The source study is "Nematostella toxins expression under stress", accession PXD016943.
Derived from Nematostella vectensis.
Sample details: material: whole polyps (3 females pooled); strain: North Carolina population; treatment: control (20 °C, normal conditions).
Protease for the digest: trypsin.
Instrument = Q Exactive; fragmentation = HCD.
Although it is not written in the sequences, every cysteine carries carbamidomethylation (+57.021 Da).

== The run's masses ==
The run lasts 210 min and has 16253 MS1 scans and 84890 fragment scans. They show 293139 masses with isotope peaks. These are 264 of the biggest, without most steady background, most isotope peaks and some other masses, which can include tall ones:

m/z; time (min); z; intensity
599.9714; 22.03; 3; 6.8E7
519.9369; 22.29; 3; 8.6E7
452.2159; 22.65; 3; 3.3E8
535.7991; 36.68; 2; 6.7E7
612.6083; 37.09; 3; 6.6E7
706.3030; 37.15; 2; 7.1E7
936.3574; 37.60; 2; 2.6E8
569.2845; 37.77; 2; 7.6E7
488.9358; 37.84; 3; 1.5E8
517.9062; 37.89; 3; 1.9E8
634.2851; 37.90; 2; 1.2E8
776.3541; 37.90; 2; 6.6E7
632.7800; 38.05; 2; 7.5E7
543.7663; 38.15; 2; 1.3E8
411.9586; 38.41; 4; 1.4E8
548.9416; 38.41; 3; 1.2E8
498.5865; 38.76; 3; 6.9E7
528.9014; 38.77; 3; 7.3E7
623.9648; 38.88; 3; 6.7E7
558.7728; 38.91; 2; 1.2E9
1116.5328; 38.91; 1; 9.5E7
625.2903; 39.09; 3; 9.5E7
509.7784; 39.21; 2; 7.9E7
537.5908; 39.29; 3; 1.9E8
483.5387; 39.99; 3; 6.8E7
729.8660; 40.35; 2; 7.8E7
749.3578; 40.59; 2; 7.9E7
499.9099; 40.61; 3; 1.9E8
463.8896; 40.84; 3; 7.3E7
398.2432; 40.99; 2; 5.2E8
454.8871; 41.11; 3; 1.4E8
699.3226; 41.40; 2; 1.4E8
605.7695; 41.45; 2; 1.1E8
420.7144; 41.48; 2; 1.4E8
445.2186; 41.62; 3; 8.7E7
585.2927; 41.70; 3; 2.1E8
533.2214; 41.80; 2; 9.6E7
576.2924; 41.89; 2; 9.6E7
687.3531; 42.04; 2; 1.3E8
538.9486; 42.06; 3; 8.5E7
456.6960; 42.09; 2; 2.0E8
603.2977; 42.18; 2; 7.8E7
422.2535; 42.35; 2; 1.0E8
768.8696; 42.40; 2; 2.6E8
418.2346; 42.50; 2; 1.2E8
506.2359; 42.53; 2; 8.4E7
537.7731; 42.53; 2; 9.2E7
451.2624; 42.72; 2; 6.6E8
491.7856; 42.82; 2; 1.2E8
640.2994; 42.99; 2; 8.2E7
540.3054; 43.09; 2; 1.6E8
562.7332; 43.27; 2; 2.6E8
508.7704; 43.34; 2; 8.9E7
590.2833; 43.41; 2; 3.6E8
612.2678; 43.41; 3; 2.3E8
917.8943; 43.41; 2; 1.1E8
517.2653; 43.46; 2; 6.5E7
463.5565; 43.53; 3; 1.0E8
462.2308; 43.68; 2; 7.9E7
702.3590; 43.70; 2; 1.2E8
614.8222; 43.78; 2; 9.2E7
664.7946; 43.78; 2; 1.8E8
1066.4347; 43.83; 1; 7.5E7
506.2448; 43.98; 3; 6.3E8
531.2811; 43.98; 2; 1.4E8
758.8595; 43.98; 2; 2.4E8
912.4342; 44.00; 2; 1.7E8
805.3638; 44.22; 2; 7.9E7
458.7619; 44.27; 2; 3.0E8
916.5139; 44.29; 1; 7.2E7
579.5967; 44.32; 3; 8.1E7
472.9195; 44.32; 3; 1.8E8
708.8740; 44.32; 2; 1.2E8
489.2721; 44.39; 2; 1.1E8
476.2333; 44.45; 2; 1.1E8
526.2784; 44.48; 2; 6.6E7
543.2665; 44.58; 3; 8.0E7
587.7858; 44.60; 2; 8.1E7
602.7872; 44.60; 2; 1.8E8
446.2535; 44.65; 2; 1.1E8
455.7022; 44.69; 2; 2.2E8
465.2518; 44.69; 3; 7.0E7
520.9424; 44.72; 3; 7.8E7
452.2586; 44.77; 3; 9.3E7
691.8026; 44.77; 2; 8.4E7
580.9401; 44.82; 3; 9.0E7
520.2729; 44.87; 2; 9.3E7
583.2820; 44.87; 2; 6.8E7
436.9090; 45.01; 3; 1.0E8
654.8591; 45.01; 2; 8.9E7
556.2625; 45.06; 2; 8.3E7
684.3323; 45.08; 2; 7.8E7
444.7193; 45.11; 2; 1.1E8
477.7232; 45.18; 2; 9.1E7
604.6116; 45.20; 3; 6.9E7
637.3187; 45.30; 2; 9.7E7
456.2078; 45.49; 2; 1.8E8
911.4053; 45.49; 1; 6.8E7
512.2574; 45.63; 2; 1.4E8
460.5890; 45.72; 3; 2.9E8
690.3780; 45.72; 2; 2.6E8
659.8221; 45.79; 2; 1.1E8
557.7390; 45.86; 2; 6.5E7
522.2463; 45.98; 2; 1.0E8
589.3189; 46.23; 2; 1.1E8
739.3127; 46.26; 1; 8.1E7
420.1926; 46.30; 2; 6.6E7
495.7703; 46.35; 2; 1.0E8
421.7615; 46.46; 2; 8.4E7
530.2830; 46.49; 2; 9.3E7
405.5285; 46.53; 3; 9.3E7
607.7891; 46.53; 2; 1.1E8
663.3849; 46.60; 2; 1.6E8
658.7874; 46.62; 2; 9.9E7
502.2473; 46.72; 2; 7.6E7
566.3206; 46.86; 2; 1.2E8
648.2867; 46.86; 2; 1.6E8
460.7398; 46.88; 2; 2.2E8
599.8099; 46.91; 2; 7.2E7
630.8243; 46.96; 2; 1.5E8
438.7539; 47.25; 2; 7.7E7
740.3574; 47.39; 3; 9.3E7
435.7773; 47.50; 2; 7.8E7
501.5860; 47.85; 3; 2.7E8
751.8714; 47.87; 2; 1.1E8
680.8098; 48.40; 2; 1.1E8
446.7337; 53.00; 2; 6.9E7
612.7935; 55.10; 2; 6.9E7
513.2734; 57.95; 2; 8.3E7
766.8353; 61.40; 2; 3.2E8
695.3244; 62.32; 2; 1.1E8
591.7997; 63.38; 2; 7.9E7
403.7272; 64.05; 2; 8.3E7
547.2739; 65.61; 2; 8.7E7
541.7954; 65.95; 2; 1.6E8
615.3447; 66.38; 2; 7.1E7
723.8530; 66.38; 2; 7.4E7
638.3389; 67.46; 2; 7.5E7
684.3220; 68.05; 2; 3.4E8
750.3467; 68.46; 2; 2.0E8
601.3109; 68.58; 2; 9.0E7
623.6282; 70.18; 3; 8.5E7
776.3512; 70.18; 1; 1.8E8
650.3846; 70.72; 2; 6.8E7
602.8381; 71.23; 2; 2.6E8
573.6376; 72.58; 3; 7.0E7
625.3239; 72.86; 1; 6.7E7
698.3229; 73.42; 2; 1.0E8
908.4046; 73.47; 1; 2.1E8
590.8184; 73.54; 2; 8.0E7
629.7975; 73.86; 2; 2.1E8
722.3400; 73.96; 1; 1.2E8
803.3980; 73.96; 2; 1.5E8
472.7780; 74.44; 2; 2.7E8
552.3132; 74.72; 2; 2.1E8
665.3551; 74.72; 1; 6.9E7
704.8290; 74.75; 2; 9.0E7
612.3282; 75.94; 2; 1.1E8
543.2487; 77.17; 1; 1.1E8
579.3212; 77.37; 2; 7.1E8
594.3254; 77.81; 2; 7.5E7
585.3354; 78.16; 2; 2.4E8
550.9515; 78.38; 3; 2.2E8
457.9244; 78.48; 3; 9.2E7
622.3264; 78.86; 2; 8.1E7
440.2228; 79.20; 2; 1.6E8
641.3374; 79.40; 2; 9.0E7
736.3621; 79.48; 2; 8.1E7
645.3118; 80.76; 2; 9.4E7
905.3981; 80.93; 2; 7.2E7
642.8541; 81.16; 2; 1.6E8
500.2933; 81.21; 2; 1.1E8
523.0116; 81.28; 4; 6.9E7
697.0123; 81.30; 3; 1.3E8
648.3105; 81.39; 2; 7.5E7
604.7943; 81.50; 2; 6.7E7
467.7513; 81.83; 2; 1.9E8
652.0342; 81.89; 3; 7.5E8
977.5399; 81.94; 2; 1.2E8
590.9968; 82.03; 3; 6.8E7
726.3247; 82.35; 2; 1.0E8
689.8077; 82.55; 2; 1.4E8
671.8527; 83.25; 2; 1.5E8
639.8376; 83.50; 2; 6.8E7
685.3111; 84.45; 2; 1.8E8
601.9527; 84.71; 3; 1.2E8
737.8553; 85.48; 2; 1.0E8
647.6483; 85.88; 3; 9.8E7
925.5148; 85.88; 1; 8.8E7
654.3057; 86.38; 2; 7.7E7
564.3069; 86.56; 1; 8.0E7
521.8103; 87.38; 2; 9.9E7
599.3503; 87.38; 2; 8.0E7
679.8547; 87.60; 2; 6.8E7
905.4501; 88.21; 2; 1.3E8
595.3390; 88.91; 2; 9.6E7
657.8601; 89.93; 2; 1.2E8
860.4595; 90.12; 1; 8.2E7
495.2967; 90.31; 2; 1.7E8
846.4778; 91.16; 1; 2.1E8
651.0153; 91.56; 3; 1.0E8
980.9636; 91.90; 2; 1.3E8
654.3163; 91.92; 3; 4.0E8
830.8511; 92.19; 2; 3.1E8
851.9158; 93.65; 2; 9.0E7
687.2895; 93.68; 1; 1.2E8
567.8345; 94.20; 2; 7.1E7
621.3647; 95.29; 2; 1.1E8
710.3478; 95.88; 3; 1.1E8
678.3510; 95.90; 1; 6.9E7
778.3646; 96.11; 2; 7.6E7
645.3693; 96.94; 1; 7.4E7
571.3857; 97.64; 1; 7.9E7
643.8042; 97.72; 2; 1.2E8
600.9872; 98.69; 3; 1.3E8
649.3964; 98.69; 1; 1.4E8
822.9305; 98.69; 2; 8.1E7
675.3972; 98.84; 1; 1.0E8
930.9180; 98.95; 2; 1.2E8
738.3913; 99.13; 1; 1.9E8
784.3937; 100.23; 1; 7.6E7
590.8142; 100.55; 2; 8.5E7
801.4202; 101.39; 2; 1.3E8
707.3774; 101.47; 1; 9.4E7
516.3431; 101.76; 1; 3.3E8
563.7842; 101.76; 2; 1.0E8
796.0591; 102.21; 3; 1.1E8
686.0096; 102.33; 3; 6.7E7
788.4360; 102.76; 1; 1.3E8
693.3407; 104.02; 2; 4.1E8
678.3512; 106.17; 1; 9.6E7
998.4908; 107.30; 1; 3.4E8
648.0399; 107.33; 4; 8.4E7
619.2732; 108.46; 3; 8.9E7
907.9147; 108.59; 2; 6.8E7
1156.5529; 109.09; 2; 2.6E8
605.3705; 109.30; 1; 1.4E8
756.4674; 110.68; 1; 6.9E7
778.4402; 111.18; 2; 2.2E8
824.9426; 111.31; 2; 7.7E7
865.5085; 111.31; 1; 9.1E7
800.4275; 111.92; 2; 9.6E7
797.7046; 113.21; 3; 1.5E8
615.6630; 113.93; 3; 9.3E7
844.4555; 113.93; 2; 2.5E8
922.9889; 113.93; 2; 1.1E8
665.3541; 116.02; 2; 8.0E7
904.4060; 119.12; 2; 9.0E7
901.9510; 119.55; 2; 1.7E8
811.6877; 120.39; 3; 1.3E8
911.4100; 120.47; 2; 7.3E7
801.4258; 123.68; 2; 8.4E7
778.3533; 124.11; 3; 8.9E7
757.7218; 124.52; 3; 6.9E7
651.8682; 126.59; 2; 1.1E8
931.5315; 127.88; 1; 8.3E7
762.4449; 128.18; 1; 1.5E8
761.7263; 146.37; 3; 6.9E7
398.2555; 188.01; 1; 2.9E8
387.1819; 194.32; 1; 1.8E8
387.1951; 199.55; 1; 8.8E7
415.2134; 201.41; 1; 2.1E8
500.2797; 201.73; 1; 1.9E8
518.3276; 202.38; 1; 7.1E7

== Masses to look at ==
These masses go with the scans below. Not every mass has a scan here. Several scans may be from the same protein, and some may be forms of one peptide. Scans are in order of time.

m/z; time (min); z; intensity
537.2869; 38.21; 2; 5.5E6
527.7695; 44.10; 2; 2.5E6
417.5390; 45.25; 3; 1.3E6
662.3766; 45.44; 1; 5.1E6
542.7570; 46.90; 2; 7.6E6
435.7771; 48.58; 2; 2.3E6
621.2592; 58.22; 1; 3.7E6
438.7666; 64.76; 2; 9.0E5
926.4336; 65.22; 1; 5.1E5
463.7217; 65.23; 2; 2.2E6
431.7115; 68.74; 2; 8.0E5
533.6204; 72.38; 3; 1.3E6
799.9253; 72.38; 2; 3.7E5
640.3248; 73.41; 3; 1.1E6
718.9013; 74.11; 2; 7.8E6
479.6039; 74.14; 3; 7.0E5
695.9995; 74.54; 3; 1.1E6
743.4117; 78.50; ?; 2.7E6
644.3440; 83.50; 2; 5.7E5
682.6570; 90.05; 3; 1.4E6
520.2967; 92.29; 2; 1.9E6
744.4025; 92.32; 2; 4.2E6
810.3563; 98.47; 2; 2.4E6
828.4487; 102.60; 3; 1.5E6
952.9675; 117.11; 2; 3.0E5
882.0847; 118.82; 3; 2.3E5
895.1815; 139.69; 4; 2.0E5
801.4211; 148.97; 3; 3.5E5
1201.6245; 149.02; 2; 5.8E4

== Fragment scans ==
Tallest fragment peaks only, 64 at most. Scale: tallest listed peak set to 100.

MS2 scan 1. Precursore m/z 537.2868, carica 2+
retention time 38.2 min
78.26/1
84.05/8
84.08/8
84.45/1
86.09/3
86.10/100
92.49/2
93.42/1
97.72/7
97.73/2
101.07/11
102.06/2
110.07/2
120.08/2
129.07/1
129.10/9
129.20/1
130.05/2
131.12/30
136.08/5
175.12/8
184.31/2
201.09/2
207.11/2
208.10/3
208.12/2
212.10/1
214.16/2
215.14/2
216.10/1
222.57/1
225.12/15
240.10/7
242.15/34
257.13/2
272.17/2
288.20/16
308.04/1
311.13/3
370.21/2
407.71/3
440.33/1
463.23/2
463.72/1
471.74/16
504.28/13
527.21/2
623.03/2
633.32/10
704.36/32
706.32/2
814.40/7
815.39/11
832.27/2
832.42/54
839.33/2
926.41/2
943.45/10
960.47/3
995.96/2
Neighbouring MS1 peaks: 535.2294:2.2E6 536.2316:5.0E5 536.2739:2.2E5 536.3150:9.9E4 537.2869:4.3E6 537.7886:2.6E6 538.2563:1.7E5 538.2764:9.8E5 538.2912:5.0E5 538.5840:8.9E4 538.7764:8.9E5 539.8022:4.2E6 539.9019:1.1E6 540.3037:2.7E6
Likeliest peptide: IQQAESELR
Confidence in the match: almost certain, 99%
Other possibilities: none in contention
Source protein: Endophilin-B1 (NEMVEDRAFT_v1g169360, A7SDK8)
Peaks accounted for: 175.12 is y1, 288.20 is y2, 504.28 is y4, 633.32 is y5, 704.36 is y6, 832.42 is y7, 960.47 is y8, 242.15 is b2, 370.21 is b3, 814.40 is y7-H2O, 815.39 is y7-NH3, 407.71 is y7-H2O^2, 943.45 is y8-NH3, 471.74 is y8-H2O^2, 225.12 is b2-NH3, 214.16 is a2, 201.09 is int. AE, 257.13 is int. QQ, 84.05 is immonium E-H2O, 86.10 is immonium L/I, 101.07 is immonium Q, 102.06 is immonium E

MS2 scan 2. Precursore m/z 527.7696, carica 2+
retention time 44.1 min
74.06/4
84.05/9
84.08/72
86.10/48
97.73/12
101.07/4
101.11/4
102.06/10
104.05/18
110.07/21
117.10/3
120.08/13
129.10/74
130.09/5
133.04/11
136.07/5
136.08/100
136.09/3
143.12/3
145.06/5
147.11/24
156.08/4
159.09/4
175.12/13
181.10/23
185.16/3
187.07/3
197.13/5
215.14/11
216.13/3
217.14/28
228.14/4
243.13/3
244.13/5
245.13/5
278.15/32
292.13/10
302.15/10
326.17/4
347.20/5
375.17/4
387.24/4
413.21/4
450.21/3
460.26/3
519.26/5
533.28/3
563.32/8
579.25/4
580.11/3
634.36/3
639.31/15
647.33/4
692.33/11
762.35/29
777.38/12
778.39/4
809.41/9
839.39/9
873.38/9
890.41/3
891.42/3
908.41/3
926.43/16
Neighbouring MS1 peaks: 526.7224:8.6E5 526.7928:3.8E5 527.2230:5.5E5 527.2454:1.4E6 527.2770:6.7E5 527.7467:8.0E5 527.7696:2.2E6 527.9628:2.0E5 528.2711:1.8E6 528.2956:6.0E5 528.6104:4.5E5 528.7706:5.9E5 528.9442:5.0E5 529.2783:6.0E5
Likeliest peptide: KSFLEGDMK
Confidence in the match: almost certain, 99%
Other possibilities: none in contention
Source protein: Endophilin-B1 (NEMVEDRAFT_v1g169360, A7SDK8)
Peaks accounted for: 147.11 is y1, 278.15 is y2, 450.21 is y4, 579.25 is y5, 692.33 is y6, 839.39 is y7, 926.43 is y8, 216.13 is b2, 777.38 is b7, 908.41 is b8, 129.10 is y1-H2O, 130.09 is y1-NH3, 375.17 is y3-H2O, 890.41 is b8-H2O, 101.11 is a1, 519.26 is precursor-NH3^2, 84.05 is immonium E-H2O, 84.08 is immonium K-NH3, 86.10 is immonium L/I, 102.06 is immonium E, 104.05 is immonium M, 120.08 is immonium F

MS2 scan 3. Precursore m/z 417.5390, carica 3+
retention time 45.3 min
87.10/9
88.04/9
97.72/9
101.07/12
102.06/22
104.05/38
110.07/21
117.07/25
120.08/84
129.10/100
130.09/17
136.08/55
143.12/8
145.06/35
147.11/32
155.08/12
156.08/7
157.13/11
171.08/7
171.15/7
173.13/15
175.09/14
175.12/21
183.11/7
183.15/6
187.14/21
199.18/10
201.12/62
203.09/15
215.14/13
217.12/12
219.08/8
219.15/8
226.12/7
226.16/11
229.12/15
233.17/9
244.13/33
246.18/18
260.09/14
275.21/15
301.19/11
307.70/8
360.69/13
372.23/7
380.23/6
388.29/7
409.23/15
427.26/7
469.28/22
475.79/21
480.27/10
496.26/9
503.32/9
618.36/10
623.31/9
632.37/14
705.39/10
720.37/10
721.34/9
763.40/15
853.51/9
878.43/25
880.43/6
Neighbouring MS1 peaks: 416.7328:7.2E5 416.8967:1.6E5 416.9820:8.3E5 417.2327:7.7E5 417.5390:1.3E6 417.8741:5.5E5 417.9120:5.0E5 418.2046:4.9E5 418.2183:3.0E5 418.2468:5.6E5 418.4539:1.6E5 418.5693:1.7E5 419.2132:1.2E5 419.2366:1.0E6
Likeliest peptide: SGDIDMEDLKK
Confidence in the match: almost certain, 99%
Other possibilities: none in contention
Source protein: glycine dehydrogenase (aminomethyl-transferring) (NEMVEDRAFT_v1g173380, A7SR35)
Peaks accounted for: 147.11 is y1, 275.21 is y2, 388.29 is y3, 503.32 is y4, 632.37 is y5, 763.40 is y6, 878.43 is y7, 496.26 is y8^2, 145.06 is b2, 260.09 is b3, 129.10 is y1-H2O, 130.09 is y1-NH3, 117.07 is a2, 88.04 is immonium D, 102.06 is immonium E, 104.05 is immonium M

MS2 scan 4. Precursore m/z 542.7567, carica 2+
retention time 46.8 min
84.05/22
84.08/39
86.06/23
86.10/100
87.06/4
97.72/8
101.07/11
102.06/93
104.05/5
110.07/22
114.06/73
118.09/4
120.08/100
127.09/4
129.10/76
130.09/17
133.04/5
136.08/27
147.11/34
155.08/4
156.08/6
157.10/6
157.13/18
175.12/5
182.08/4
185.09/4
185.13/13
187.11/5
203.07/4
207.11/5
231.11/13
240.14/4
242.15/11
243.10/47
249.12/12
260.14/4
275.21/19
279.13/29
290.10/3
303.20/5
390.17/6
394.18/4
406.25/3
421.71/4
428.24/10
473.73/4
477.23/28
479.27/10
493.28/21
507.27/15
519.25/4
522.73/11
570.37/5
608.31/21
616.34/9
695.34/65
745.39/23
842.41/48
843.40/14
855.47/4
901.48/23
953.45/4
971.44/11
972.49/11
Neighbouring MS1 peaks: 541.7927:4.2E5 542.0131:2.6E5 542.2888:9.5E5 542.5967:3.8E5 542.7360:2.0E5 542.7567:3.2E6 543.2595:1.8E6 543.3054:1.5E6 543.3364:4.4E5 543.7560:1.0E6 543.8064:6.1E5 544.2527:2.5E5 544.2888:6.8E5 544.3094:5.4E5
Likeliest peptide: [+42.0106]-AEFSDSMKK
Confidence in the match: almost certain, 99%
Other possibilities: none in contention
Source protein: Endophilin-B1 (NEMVEDRAFT_v1g169360, A7SDK8)
Peaks accounted for: 147.11 is y1, 275.21 is y2, 406.25 is y3, 493.28 is y4, 608.31 is y5, 695.34 is y6, 842.41 is y7, 421.71 is y7^2, 114.06 is b1, 243.10 is b2, 390.17 is b3, 129.10 is y1-H2O, 130.09 is y1-NH3, 953.45 is y8-H2O, 477.23 is y8-H2O^2, 86.06 is a1, 203.07 is int. SD, 260.14 is int. MK, 290.10 is int. SDS, 84.05 is immonium E-H2O, 84.08 is immonium K-NH3, 102.06 is immonium E, 104.05 is immonium M, 120.08 is immonium F

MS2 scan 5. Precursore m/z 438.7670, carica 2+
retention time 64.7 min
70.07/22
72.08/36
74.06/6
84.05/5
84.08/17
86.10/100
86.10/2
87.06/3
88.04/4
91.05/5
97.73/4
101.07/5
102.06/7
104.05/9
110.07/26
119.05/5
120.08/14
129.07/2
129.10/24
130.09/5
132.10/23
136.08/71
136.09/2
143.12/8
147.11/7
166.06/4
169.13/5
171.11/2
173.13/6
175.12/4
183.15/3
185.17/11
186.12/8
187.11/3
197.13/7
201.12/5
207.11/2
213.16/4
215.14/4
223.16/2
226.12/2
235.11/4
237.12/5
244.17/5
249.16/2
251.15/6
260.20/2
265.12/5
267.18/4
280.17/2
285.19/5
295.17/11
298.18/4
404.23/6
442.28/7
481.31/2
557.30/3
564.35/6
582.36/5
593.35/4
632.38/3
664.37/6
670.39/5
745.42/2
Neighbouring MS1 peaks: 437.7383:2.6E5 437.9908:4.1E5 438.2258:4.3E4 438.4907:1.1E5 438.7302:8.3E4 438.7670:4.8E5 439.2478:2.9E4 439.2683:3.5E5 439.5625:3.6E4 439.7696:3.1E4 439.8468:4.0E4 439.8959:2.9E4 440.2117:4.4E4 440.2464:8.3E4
Likeliest peptide: GKVPVTYL
Confidence in the match: about even, 60%
Other possibilities: none in contention
Source protein: Endophilin-B1 (NEMVEDRAFT_v1g169360, A7SDK8), if the peptide is right
Peaks accounted for: 132.10 is y1, 295.17 is y2, 186.12 is b2, 285.19 is b3, 481.31 is b5, 582.36 is b6, 267.18 is b3-H2O, 564.35 is b6-H2O, 169.13 is int. VP-CO, 173.13 is int. VT-CO, 197.13 is int. VP, 201.12 is int. VT, 237.12 is int. TY-CO, 265.12 is int. TY, 280.17 is int. PVT-H2O, 298.18 is int. PVT, 70.07 is immonium P, 72.08 is immonium V, 74.06 is immonium T, 84.08 is immonium K-NH3, 86.10 is immonium L/I, 136.08 is immonium Y

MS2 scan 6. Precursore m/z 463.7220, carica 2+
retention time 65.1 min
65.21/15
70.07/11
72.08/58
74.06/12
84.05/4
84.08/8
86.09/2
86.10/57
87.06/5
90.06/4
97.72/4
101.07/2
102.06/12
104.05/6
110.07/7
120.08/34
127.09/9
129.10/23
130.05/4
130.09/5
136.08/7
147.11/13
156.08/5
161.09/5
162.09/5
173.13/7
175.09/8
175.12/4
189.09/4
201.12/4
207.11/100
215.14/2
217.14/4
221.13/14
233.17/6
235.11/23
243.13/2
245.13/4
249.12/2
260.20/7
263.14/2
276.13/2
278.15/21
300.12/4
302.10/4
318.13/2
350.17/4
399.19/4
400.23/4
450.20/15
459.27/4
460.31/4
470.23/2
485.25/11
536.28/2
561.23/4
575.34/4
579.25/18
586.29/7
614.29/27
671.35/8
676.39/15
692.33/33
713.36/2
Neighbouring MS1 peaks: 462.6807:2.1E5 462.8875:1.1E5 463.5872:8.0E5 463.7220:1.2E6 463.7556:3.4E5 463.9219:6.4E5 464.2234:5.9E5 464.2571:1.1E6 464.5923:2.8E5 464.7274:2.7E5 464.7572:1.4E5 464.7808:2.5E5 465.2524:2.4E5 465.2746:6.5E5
Relative to scan 2, the neutral mass is about 128.10 Da lighter. Recurring here: that scan's y1, y2, y4, y5 and y6.
Likeliest peptide: SFLEGDMK
Confidence in the match: almost certain, 99%
Other possibilities: none in contention
Source protein: Endophilin-B1 (NEMVEDRAFT_v1g169360, A7SDK8)
Peaks accounted for: 147.11 is y1, 278.15 is y2, 450.20 is y4, 579.25 is y5, 692.33 is y6, 235.11 is b2, 129.10 is y1-H2O, 130.09 is y1-NH3, 561.23 is y5-H2O, 207.11 is a2, 215.14 is int. LE-CO, 243.13 is int. LE, 302.10 is int. EGD, 84.05 is immonium E-H2O, 84.08 is immonium K-NH3, 86.10 is immonium L/I, 102.06 is immonium E, 104.05 is immonium M, 120.08 is immonium F
Likely co-fragmented peptide: DRVNEVTDTVLK, charge 3, m/z 463.59; its peaks: 260.20 is y2, 460.31 is y4, 485.25 is b4, 575.34 is y5, 614.29 is b5, 676.39 is y6, 713.36 is b6

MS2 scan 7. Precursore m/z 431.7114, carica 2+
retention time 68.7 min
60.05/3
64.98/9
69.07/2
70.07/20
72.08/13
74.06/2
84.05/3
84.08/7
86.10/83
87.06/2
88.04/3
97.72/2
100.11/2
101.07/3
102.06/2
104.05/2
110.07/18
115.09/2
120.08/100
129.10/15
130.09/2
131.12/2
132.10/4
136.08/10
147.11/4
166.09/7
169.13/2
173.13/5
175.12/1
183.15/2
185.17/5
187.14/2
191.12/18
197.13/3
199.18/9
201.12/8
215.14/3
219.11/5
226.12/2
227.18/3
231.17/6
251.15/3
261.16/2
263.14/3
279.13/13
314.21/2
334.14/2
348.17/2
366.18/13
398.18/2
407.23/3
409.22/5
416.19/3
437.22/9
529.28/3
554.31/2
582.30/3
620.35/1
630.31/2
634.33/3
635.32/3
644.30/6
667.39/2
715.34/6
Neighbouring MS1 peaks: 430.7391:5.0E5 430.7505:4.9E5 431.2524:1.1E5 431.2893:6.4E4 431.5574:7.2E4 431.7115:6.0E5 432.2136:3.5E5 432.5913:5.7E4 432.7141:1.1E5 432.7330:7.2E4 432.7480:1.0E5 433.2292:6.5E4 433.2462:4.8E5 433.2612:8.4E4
Likeliest peptide: FADIHPY
Confidence in the match: about even, 60%
Other possibilities: none in contention
Source protein: glycine dehydrogenase (aminomethyl-transferring) (NEMVEDRAFT_v1g173380, A7SR35), if the peptide is right
Peaks accounted for: 279.13 is y2, 416.19 is y3, 529.28 is y4, 644.30 is y5, 715.34 is y6, 219.11 is b2, 334.14 is b3, 398.18 is y3-H2O, 191.12 is a2, 251.15 is int. IH, 366.18 is int. DIH, 437.22 is int. ADIH, 70.07 is immonium P, 86.10 is immonium L/I, 88.04 is immonium D, 110.07 is immonium H, 120.08 is immonium F, 136.08 is immonium Y

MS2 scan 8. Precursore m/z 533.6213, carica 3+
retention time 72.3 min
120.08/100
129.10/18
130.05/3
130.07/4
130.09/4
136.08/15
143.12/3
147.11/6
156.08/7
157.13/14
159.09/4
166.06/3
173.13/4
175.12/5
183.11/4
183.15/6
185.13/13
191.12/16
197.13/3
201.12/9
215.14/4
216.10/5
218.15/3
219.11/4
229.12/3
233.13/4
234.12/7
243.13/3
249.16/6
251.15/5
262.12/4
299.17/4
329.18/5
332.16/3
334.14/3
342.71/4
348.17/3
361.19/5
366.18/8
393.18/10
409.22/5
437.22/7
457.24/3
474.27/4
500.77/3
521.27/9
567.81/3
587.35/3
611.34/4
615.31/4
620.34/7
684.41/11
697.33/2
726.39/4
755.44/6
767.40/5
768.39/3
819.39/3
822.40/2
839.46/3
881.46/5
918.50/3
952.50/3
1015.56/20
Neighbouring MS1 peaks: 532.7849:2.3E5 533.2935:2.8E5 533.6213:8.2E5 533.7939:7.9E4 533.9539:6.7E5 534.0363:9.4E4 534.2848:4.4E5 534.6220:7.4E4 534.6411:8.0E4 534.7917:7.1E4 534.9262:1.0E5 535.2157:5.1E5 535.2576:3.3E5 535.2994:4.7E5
Likeliest peptide: FADIHPYAPIQQAK
Confidence in the match: almost certain, 99%
Other possibilities: none in contention
Source protein: glycine dehydrogenase (aminomethyl-transferring) (NEMVEDRAFT_v1g173380, A7SR35)
Peaks accounted for: 147.11 is y1, 218.15 is y2, 474.27 is y4, 587.35 is y5, 684.41 is y6, 342.71 is y6^2, 755.44 is y7, 918.50 is y8, 1015.56 is y9, 726.39 is y13^2, 219.11 is b2, 334.14 is b3, 129.10 is y1-H2O, 130.09 is y1-NH3, 201.12 is y2-NH3, 329.18 is y3-NH3, 457.24 is y4-NH3, 191.12 is a2, 229.12 is int. DI, 251.15 is int. IH, 332.16 is int. PYA, 366.18 is int. DIH, 437.22 is int. ADIH, 120.08 is immonium F, 136.08 is immonium Y

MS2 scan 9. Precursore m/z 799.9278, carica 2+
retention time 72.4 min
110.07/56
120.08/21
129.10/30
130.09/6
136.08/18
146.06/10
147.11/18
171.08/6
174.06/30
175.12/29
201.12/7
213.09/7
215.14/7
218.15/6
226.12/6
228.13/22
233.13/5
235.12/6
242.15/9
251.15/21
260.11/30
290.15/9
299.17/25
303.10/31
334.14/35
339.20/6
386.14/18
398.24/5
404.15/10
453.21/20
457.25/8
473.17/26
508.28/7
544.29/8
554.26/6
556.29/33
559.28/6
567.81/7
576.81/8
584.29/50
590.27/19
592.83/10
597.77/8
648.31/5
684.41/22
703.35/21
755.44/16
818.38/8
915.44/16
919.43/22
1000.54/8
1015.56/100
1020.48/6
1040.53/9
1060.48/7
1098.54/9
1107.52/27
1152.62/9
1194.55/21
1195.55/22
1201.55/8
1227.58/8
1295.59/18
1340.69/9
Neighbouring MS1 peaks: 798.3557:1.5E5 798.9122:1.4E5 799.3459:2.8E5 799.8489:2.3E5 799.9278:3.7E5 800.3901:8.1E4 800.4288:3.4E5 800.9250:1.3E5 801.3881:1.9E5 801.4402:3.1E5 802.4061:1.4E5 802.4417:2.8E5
The same neutral mass as scan 8, at another charge and at about the same time. Shared peaks include scan 8's b3, y1, y2, y6, y7 and y9.
Likeliest peptide: FADIHPYAPIQQAK
Confidence in the match: almost certain, 99%
Other possibilities: none in contention
Source protein: glycine dehydrogenase (aminomethyl-transferring) (NEMVEDRAFT_v1g173380, A7SR35)
Peaks accounted for: 147.11 is y1, 218.15 is y2, 684.41 is y6, 755.44 is y7, 1015.56 is y9, 508.28 is y9^2, 1152.62 is y10, 576.81 is y10^2, 334.14 is b3, 584.29 is b5, 915.44 is b8, 129.10 is y1-H2O, 130.09 is y1-NH3, 201.12 is y2-NH3, 457.25 is y4-NH3, 556.29 is a5, 339.20 is int. PIQ, 110.07 is immonium H, 120.08 is immonium F, 136.08 is immonium Y

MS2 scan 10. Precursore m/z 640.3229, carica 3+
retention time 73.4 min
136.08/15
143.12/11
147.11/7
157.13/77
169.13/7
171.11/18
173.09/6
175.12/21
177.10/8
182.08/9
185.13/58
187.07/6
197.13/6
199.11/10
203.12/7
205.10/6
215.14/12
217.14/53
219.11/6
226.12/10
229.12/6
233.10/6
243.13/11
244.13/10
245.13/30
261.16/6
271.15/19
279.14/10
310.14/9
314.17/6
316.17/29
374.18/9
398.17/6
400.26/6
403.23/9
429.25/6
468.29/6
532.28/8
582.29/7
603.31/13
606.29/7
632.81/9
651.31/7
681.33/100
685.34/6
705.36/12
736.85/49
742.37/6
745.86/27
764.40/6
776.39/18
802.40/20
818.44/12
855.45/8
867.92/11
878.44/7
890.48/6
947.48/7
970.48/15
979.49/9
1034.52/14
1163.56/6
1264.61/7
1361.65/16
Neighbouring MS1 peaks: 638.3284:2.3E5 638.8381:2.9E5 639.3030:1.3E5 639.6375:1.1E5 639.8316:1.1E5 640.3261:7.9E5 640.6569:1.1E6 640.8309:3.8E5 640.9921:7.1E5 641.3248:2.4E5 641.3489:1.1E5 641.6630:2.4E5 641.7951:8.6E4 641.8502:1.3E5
Likeliest peptide: ALMIEPTESESKAELDR
Confidence in the match: almost certain, 99%
Other possibilities: none in contention
Source protein: glycine dehydrogenase (aminomethyl-transferring) (NEMVEDRAFT_v1g173380, A7SR35)
Peaks accounted for: 175.12 is y1, 403.23 is y3, 532.28 is y4, 603.31 is y5, 818.44 is y7, 947.48 is y8, 1034.52 is y9, 1163.56 is y10, 582.29 is y10^2, 1264.61 is y11, 632.81 is y11^2, 1361.65 is y12, 681.33 is y12^2, 745.86 is y13^2, 802.40 is y14^2, 867.92 is y15^2, 185.13 is b2, 316.17 is b3, 429.25 is b4, 736.85 is y13-H2O^2, 685.34 is b13-H2O^2, 157.13 is a2, 171.11 is int. PT-CO, 199.11 is int. PT, 217.14 is int. LM-CO, 229.12 is int. LD, 245.13 is int. LM, 314.17 is int. AEL, 374.18 is int. MIE

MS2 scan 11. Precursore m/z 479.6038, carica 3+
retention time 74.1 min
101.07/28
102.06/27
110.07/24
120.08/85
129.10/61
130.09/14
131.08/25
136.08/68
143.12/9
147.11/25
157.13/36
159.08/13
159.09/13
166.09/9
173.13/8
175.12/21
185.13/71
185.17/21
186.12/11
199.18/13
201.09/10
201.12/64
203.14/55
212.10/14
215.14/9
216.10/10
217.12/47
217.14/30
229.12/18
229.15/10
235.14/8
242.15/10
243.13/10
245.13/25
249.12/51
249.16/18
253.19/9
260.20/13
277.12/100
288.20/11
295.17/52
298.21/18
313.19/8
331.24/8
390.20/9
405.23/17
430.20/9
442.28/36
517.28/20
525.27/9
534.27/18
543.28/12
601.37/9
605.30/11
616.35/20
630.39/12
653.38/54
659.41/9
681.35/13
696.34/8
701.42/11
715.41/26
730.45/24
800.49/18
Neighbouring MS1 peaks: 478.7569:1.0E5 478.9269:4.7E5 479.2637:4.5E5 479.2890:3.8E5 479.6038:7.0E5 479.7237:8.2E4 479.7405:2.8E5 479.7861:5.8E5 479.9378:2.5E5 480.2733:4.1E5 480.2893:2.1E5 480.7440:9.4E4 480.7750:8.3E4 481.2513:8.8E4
Likeliest peptide: QTEALLQPNPGIR
Confidence in the match: highly likely, 90%
Other possibilities: none in contention
Source protein: Endophilin-B1 (NEMVEDRAFT_v1g169360, A7SDK8)
Peaks accounted for: 175.12 is y1, 288.20 is y2, 442.28 is y4, 653.38 is y6, 430.20 is b4, 543.28 is b5, 212.10 is b2-H2O, 525.27 is b5-H2O, 101.07 is a1, 102.06 is immonium E

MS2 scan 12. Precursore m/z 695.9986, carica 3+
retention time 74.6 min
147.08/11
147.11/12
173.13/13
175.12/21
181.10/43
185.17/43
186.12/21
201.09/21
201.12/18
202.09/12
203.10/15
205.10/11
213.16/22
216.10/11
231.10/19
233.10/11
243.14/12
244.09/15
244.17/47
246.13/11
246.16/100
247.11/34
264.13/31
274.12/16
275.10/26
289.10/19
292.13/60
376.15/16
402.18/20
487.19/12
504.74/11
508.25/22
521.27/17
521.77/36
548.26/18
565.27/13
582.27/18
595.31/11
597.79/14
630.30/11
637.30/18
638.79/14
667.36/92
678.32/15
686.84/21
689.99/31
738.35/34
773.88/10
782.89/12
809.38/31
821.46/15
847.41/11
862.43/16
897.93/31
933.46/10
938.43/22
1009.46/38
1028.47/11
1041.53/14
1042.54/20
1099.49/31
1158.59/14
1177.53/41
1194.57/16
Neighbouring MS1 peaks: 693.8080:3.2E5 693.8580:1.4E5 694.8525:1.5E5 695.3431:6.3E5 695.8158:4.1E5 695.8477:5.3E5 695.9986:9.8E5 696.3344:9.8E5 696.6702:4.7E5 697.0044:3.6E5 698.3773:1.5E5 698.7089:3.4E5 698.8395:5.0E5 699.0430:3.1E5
Likeliest peptide: QYTEEQLGKAEATEFDAR
Confidence in the match: almost certain, 99%
Other possibilities: none in contention
Source protein: Endophilin-B1 (NEMVEDRAFT_v1g169360, A7SDK8)
Peaks accounted for: 175.12 is y1, 246.16 is y2, 181.10 is y3^2, 508.25 is y4, 637.30 is y5, 738.35 is y6, 809.38 is y7, 938.43 is y8, 1009.46 is y9, 1194.57 is y11, 597.79 is y11^2, 782.89 is y14^2, 847.41 is y15^2, 897.93 is y16^2, 292.13 is b2, 773.88 is y14-H2O^2, 274.12 is b2-H2O, 275.10 is b2-NH3, 376.15 is b3-NH3, 630.30 is b11-H2O^2, 264.13 is a2, 689.99 is precursor-H2O^3, 186.12 is int. GK, 201.09 is int. AE, 203.10 is int. TE-CO, 231.10 is int. TE

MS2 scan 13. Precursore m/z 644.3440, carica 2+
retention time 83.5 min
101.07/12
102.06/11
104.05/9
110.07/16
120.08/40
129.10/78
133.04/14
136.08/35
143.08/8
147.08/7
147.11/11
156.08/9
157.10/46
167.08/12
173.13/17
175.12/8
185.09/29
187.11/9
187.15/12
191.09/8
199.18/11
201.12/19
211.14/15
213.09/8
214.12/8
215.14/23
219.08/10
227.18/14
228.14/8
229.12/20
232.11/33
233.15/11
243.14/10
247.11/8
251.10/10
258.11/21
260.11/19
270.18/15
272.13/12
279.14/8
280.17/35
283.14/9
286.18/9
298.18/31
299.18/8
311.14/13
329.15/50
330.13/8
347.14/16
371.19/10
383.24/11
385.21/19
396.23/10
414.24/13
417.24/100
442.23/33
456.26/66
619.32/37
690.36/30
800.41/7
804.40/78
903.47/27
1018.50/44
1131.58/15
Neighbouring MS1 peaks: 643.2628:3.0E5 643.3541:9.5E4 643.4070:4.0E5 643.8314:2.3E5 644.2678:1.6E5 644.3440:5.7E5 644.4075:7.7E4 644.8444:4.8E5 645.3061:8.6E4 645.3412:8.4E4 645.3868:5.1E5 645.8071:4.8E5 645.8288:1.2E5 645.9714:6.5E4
Likeliest peptide: GVLDVNAYPRPS
Confidence in the match: almost certain, 99%
Other possibilities: none in contention
Source protein: Endophilin-B1 (NEMVEDRAFT_v1g169360, A7SDK8)
Peaks accounted for: 456.26 is y4, 619.32 is y5, 690.36 is y6, 804.40 is y7, 903.47 is y8, 1018.50 is y9, 1131.58 is y10, 157.10 is b2, 270.18 is b3, 385.21 is b4, 185.09 is y2-H2O, 129.10 is a2, 329.15 is int. DVN, 442.23 is int. LDVN, 136.08 is immonium Y

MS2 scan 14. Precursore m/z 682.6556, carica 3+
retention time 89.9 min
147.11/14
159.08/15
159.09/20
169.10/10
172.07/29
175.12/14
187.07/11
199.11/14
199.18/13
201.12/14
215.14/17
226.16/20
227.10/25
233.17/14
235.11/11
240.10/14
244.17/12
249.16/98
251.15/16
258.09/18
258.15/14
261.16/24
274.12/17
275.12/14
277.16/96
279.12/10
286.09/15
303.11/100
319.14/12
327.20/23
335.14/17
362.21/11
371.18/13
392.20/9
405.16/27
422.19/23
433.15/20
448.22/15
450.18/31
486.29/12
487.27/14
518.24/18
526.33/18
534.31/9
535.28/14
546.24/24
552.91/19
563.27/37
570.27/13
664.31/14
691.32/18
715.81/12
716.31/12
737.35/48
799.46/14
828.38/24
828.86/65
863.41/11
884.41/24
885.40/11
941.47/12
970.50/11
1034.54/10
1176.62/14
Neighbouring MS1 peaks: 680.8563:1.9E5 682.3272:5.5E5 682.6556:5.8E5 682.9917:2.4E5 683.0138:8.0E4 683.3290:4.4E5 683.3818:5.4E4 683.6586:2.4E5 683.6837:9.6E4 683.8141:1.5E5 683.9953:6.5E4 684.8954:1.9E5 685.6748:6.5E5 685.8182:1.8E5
Likeliest peptide: YLIPEMNDEIHQEQMR
Confidence in the match: almost certain, 99%
Other possibilities: none in contention
Source protein: K Homology domain-containing protein (NEMVEDRAFT_v1g96060, A7RWI4)
Peaks accounted for: 175.12 is y1, 563.27 is y4, 691.32 is y5, 828.38 is y6, 941.47 is y7, 715.81 is y11^2, 828.86 is y13^2, 552.91 is y13^3, 885.40 is y14^2, 277.16 is b2, 546.24 is y4-NH3, 249.16 is a2, 716.31 is y11^2 M+1

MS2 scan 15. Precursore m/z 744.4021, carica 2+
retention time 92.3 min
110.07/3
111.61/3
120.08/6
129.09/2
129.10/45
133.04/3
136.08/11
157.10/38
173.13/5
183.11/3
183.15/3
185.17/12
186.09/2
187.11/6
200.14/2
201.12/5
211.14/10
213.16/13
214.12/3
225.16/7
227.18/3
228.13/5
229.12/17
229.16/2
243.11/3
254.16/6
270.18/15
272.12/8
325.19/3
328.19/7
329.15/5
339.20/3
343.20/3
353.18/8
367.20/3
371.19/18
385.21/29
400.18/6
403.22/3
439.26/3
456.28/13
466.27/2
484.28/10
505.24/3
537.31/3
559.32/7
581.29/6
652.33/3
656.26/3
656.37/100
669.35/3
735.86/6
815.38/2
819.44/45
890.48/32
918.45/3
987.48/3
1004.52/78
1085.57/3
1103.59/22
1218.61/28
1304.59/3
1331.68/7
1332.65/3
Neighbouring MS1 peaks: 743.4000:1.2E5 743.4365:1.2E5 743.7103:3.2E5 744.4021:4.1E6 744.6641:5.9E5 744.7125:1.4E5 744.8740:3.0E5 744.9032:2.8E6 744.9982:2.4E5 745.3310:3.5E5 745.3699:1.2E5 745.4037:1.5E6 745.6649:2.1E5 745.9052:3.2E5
Against scan 13, this peptide measures about 200.12 Da heavier. Recurring here: that scan's b2, b3 and b4. Moved by the same mass: that scan's y4 to 656.37 (y6 here), y5 to 819.44 (y7 here), y6 to 890.48 (y8 here), y7 to 1004.52 (y9 here), y8 to 1103.59 (y10 here).
Likeliest peptide: GVLDVNAYPRPSVT
Confidence in the match: almost certain, 99%
Other possibilities: none in contention
Source protein: Endophilin-B1 (NEMVEDRAFT_v1g169360, A7SDK8)
Peaks accounted for: 403.22 is y4, 559.32 is y5, 656.37 is y6, 819.44 is y7, 890.48 is y8, 1004.52 is y9, 1103.59 is y10, 1218.61 is y11, 157.10 is b2, 270.18 is b3, 385.21 is b4, 484.28 is b5, 669.35 is b7, 1085.57 is b10, 201.12 is y2-H2O, 367.20 is b4-H2O, 466.27 is b5-H2O, 581.29 is b6-NH3, 652.33 is b7-NH3, 129.10 is a2, 456.28 is a5, 185.17 is int. VL-CO, 186.09 is int. NA, 187.11 is int. SV, 213.16 is int. VL, 214.12 is int. VN, 229.12 is int. LD, 254.16 is int. PR, 328.19 is int. VLD, 329.15 is int. DVN, 400.18 is int. DVNA, 537.31 is int. PRPSV, 136.08 is immonium Y

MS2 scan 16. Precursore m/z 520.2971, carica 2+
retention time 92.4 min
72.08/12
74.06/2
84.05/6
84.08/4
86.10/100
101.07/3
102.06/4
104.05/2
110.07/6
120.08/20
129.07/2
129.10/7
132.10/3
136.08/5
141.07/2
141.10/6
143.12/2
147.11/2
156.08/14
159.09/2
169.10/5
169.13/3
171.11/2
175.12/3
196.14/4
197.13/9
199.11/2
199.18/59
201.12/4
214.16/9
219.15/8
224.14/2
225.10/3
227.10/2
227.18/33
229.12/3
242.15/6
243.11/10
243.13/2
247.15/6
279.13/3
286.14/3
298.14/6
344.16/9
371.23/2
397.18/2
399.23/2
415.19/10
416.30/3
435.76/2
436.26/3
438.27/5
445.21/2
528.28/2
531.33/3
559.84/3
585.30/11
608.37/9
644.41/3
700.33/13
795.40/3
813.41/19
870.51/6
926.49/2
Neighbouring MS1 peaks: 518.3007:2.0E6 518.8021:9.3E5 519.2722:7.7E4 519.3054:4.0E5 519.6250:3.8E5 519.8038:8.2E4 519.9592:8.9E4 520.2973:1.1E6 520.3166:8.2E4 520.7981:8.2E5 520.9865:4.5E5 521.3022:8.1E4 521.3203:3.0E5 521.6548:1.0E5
Likeliest peptide: LLLDGIATSH
Confidence in the match: almost certain, 99%
Other possibilities: none in contention
Source protein: Endophilin-B1 (NEMVEDRAFT_v1g169360, A7SDK8)
Peaks accounted for: 156.08 is y1, 243.11 is y2, 344.16 is y3, 415.19 is y4, 528.28 is y5, 585.30 is y6, 700.33 is y7, 813.41 is y8, 926.49 is y9, 227.18 is b2, 225.10 is y2-H2O, 397.18 is y4-H2O, 795.40 is y8-H2O, 199.18 is a2, 143.12 is int. GI-CO, 171.11 is int. GI, 201.12 is int. LD-CO, 229.12 is int. LD, 242.15 is int. GIA, 286.14 is int. LDG, 399.23 is int. LLDG, 74.06 is immonium T, 86.10 is immonium L/I, 110.07 is immonium H

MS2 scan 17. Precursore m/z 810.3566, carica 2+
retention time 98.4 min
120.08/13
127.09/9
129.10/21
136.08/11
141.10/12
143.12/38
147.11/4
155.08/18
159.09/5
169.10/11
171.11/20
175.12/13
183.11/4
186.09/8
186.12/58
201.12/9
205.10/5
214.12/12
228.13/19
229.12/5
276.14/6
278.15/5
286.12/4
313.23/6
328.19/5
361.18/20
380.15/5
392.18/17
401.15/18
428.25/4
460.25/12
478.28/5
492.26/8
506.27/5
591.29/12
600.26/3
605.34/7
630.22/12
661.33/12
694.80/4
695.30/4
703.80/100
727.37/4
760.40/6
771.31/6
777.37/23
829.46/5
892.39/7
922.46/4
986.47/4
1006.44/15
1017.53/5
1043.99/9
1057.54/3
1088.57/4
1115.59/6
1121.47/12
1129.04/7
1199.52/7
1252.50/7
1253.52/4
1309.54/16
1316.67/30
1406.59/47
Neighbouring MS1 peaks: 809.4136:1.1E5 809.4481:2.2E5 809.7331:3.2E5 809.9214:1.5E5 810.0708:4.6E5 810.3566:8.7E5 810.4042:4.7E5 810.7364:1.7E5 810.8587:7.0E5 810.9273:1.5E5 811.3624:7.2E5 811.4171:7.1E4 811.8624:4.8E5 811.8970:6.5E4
Likeliest peptide: NVPGMDNDWMVGER
Confidence in the match: almost certain, 99%
Other possibilities: none in contention
Source protein: Endophilin-B1 (NEMVEDRAFT_v1g169360, A7SDK8)
Peaks accounted for: 175.12 is y1, 361.18 is y3, 460.25 is y4, 591.29 is y5, 777.37 is y6, 892.39 is y7, 1006.44 is y8, 1121.47 is y9, 1252.50 is y10, 1309.54 is y11, 1406.59 is y12, 703.80 is y12^2, 214.12 is b2, 694.80 is y12-H2O^2, 186.12 is a2, 127.09 is int. PG-CO, 155.08 is int. PG, 286.12 is int. PGM, 401.15 is int. PGMD, 630.22 is int. PGMDND, 159.09 is immonium W, 695.30 is y12-H2O^2 M+1

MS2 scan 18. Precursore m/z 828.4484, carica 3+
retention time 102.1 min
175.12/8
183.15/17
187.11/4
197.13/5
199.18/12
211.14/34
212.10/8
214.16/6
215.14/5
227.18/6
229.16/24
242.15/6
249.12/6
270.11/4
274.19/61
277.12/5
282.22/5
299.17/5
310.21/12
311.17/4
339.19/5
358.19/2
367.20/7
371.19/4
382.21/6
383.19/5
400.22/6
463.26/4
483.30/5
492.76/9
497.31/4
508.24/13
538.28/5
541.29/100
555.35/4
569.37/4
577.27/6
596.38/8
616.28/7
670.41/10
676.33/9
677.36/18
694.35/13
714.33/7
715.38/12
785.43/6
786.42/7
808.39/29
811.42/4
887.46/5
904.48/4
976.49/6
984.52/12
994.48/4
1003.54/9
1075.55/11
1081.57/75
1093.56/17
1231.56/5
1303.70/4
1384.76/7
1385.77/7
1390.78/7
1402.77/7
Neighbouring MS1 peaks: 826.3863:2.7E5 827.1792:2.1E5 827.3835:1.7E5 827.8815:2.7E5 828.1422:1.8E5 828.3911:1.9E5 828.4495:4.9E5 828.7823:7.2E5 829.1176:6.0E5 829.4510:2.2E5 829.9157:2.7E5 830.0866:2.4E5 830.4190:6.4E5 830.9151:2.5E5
Likeliest peptide: QLGTPPPTDSVPLVPPTAPSAADVR
Confidence in the match: almost certain, 99%
Other possibilities: none in contention
Source protein: Endophilin-B1 (NEMVEDRAFT_v1g169360, A7SDK8)
Peaks accounted for: 175.12 is y1, 274.19 is y2, 715.38 is y7, 358.19 is y7^2, 786.42 is y8, 887.46 is y9, 984.52 is y10, 492.76 is y10^2, 1081.57 is y11, 541.29 is y11^2, 1390.78 is y14, 242.15 is b2, 299.17 is b3, 400.22 is b4, 994.48 is b10, 1093.56 is b11, 1303.70 is b13, 1402.77 is b14, 382.21 is b4-H2O, 383.19 is b4-NH3, 976.49 is b10-H2O, 1075.55 is b11-H2O, 1384.76 is b14-H2O, 214.16 is a2, 183.15 is int. PL-CO, 187.11 is int. SV, 197.13 is int. VP, 211.14 is int. PL, 310.21 is int. VPL, 367.20 is int. PPTA, 508.24 is int. PPPTD, 1385.77 is b14-H2O M+1

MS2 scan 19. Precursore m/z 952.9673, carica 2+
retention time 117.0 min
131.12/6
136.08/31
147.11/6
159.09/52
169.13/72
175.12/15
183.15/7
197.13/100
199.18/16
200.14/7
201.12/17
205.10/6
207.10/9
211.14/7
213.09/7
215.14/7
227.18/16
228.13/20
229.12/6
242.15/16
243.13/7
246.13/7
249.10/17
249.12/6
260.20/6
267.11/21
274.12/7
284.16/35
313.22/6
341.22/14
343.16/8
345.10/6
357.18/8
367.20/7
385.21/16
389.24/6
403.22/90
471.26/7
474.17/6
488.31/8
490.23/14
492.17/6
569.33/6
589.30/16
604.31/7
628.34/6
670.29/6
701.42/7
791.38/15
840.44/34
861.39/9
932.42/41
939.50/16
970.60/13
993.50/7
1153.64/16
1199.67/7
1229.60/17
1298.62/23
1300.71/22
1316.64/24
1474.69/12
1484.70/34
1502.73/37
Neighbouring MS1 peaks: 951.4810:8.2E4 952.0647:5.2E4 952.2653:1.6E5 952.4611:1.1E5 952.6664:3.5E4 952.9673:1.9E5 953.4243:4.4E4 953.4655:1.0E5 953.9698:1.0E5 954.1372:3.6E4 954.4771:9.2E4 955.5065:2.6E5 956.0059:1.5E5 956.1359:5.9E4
Likeliest peptide: LQDYGFHAPTVSWPVST
Confidence in the match: almost certain, 99%
Other possibilities: none in contention
Source protein: glycine dehydrogenase (aminomethyl-transferring) (NEMVEDRAFT_v1g173380, A7SR35)
Peaks accounted for: 207.10 is y2, 403.22 is y4, 589.30 is y5, 242.15 is b2, 357.18 is b3, 861.39 is b7, 932.42 is b8, 1229.60 is b11, 1316.64 is b12, 1502.73 is b13, 385.21 is y4-H2O, 1298.62 is b12-H2O, 1484.70 is b13-H2O, 791.38 is b14-H2O^2, 284.16 is int. PVS, 136.08 is immonium Y, 159.09 is immonium W

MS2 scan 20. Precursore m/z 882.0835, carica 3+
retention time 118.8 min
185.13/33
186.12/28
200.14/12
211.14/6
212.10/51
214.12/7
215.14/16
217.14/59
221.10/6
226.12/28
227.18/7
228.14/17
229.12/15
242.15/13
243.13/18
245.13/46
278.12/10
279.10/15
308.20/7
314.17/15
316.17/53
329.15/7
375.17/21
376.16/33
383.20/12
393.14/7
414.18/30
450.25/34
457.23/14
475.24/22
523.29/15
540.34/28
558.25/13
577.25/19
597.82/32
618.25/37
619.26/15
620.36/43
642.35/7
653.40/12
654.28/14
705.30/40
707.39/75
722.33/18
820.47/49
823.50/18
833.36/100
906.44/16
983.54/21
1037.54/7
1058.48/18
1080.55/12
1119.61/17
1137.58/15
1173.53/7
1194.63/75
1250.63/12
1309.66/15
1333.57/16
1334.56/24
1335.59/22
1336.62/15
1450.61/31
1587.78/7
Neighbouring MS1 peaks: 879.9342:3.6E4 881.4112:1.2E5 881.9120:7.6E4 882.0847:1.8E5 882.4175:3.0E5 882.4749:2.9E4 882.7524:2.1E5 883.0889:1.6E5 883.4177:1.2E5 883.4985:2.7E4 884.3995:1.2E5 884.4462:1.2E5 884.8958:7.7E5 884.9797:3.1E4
Likeliest peptide: [+42.0106]-AYHYQQPQGGYDPNYLSGIFQR
Confidence in the match: almost certain, 99%
Other possibilities: none in contention
Source protein: EF-hand domain-containing protein (NEMVEDRAFT_v1g236562, A7RRG9)
Peaks accounted for: 450.25 is y3, 620.36 is y5, 707.39 is y6, 820.47 is y7, 983.54 is y8, 1194.63 is y10, 597.82 is y10^2, 1309.66 is y11, 906.44 is y16^2, 414.18 is b3, 577.25 is b4, 705.30 is b5, 833.36 is b6, 1058.48 is b8, 558.25 is b9^2, 1335.59 is b11, 1450.61 is b12, 1080.55 is y9-NH3, 212.10 is int. PN, 221.10 is int. GY, 226.12 is int. QP, 278.12 is int. NY, 279.10 is int. YD, 375.17 is int. PNY, 393.14 is int. GGYD, 618.25 is int. PQGGYD

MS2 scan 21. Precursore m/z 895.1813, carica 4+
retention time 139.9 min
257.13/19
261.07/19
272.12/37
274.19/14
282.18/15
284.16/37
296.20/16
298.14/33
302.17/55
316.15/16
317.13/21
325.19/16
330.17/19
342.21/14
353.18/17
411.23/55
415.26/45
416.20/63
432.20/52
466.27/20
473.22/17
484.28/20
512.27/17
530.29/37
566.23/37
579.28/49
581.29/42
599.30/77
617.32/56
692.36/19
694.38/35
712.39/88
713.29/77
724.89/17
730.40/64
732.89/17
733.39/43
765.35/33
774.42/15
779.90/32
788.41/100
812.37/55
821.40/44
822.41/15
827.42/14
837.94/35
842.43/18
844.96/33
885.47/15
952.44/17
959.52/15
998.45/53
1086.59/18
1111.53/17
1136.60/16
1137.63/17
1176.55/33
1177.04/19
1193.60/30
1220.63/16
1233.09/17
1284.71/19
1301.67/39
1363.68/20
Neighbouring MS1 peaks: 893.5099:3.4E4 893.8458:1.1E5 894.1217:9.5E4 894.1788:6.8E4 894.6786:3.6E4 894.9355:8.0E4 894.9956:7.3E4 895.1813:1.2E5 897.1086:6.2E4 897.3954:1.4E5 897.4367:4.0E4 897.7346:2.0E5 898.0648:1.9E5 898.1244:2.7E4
Likeliest peptide: YSDDKVGVSLDETVKEQDLDDLLWVFGCDSK via the M+2 peak
Confidence in the match: about even, 60%
Other possibilities: none in contention
Source protein: glycine dehydrogenase (aminomethyl-transferring) (NEMVEDRAFT_v1g173380, A7SR35), if the peptide is right
Peaks accounted for: 566.23 is y5, 713.29 is y6, 812.37 is y7, 998.45 is y8, 1111.53 is y9, 765.35 is b7, 1176.55 is b21^2, 1233.09 is b22^2

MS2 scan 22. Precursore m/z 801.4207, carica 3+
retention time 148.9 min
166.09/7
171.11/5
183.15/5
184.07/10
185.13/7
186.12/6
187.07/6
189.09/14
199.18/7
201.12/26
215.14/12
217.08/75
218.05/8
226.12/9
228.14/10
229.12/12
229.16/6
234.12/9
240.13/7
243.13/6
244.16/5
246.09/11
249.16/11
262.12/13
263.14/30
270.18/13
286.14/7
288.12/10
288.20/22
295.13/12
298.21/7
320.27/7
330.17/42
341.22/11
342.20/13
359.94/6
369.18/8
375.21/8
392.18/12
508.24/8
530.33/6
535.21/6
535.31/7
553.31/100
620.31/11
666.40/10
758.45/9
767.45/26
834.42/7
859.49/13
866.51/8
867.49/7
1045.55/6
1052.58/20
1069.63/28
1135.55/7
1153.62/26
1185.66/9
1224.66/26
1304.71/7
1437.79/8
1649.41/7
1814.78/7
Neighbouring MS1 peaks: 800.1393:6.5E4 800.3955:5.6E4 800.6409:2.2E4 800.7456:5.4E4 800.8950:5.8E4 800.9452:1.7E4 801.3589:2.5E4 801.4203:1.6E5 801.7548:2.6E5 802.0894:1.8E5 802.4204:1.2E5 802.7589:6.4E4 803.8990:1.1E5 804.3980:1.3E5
Likeliest peptide: TDLYDLLMNVATGEVTIPTHAK
Confidence in the match: almost certain, 99%
Other possibilities: none in contention
Source protein: UDENN domain-containing protein (NEMVEDRAFT_v1g187863, A7SBG2)
Peaks accounted for: 553.31 is y5, 666.40 is y6, 767.45 is y7, 866.51 is y8, 1052.58 is y10, 1153.62 is y11, 1224.66 is y12, 1437.79 is y14, 217.08 is b2, 330.17 is b3, 834.42 is b7, 201.12 is y2-NH3, 189.09 is a2, 171.11 is int. VA, 187.07 is int. GE, 215.14 is int. TI, 229.12 is int. DL, 246.09 is int. MN, 286.14 is int. GEV, 288.12 is int. TGE, 342.20 is int. DLL, 392.18 is int. DLY

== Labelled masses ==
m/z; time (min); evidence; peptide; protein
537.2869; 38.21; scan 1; IQQAESELR; Endophilin-B1 (A7SDK8)
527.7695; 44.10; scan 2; KSFLEGDMK; Endophilin-B1 (A7SDK8)
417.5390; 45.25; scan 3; SGDIDMEDLKK; glycine dehydrogenase (aminomethyl-transferring) (A7SR35)
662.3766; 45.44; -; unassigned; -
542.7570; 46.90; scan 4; [+42.0106]-AEFSDSMKK; Endophilin-B1 (A7SDK8)
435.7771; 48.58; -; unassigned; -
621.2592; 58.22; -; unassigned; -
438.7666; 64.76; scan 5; GKVPVTYL (uncertain); Endophilin-B1 (A7SDK8), if the peptide is right
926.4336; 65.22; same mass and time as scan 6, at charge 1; SFLEGDMK; Endophilin-B1 (A7SDK8)
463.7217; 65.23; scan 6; SFLEGDMK; Endophilin-B1 (A7SDK8)
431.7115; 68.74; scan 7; FADIHPY (uncertain); glycine dehydrogenase (aminomethyl-transferring) (A7SR35), if the peptide is right
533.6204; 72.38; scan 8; FADIHPYAPIQQAK; glycine dehydrogenase (aminomethyl-transferring) (A7SR35)
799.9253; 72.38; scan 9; FADIHPYAPIQQAK; glycine dehydrogenase (aminomethyl-transferring) (A7SR35)
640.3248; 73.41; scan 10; ALMIEPTESESKAELDR; glycine dehydrogenase (aminomethyl-transferring) (A7SR35)
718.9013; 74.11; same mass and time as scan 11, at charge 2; QTEALLQPNPGIR; Endophilin-B1 (A7SDK8)
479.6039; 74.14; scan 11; QTEALLQPNPGIR; Endophilin-B1 (A7SDK8)
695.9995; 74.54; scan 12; QYTEEQLGKAEATEFDAR; Endophilin-B1 (A7SDK8)
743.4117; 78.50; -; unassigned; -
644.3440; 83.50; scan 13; GVLDVNAYPRPS; Endophilin-B1 (A7SDK8)
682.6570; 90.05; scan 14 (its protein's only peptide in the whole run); YLIPEMNDEIHQEQMR; K Homology domain-containing protein (A7RWI4) (rests on one peptide)
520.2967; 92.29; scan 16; LLLDGIATSH; Endophilin-B1 (A7SDK8)
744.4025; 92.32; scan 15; GVLDVNAYPRPSVT; Endophilin-B1 (A7SDK8)
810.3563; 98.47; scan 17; NVPGMDNDWMVGER; Endophilin-B1 (A7SDK8)
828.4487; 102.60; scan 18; QLGTPPPTDSVPLVPPTAPSAADVR; Endophilin-B1 (A7SDK8)
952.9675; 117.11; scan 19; LQDYGFHAPTVSWPVST; glycine dehydrogenase (aminomethyl-transferring) (A7SR35)
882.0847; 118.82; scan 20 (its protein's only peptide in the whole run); [+42.0106]-AYHYQQPQGGYDPNYLSGIFQR; EF-hand domain-containing protein (A7RRG9) (rests on one peptide)
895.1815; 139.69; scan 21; YSDDKVGVSLDETVKEQDLDDLLWVFGCDSK via the M+2 peak (uncertain); glycine dehydrogenase (aminomethyl-transferring) (A7SR35), if the peptide is right
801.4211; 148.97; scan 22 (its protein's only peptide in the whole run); TDLYDLLMNVATGEVTIPTHAK; UDENN domain-containing protein (A7SBG2) (rests on one peptide)
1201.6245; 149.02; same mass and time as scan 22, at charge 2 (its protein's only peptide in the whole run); TDLYDLLMNVATGEVTIPTHAK; UDENN domain-containing protein (A7SBG2) (rests on one peptide)

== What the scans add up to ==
- Scans 1, 2, 4, 6, 11, 12, 13, 15, 16, 17 and 18: 11 peptides of Endophilin-B1 (NEMVEDRAFT_v1g169360, A7SDK8). These scans cover residues 2-10, 24-41, 62-74, 148-156, 188-196, 211-220, 251-289 and 318-331 of its 347 residues. Scan 5 may belong here too.
- Scans 3, 8, 9, 10 and 19: 4 peptides of glycine dehydrogenase (aminomethyl-transferring) (NEMVEDRAFT_v1g173380, A7SR35). These scans cover residues 129-142, 226-236 and 437-470 of its 569 residues. Scans 7 and 21 may belong here too.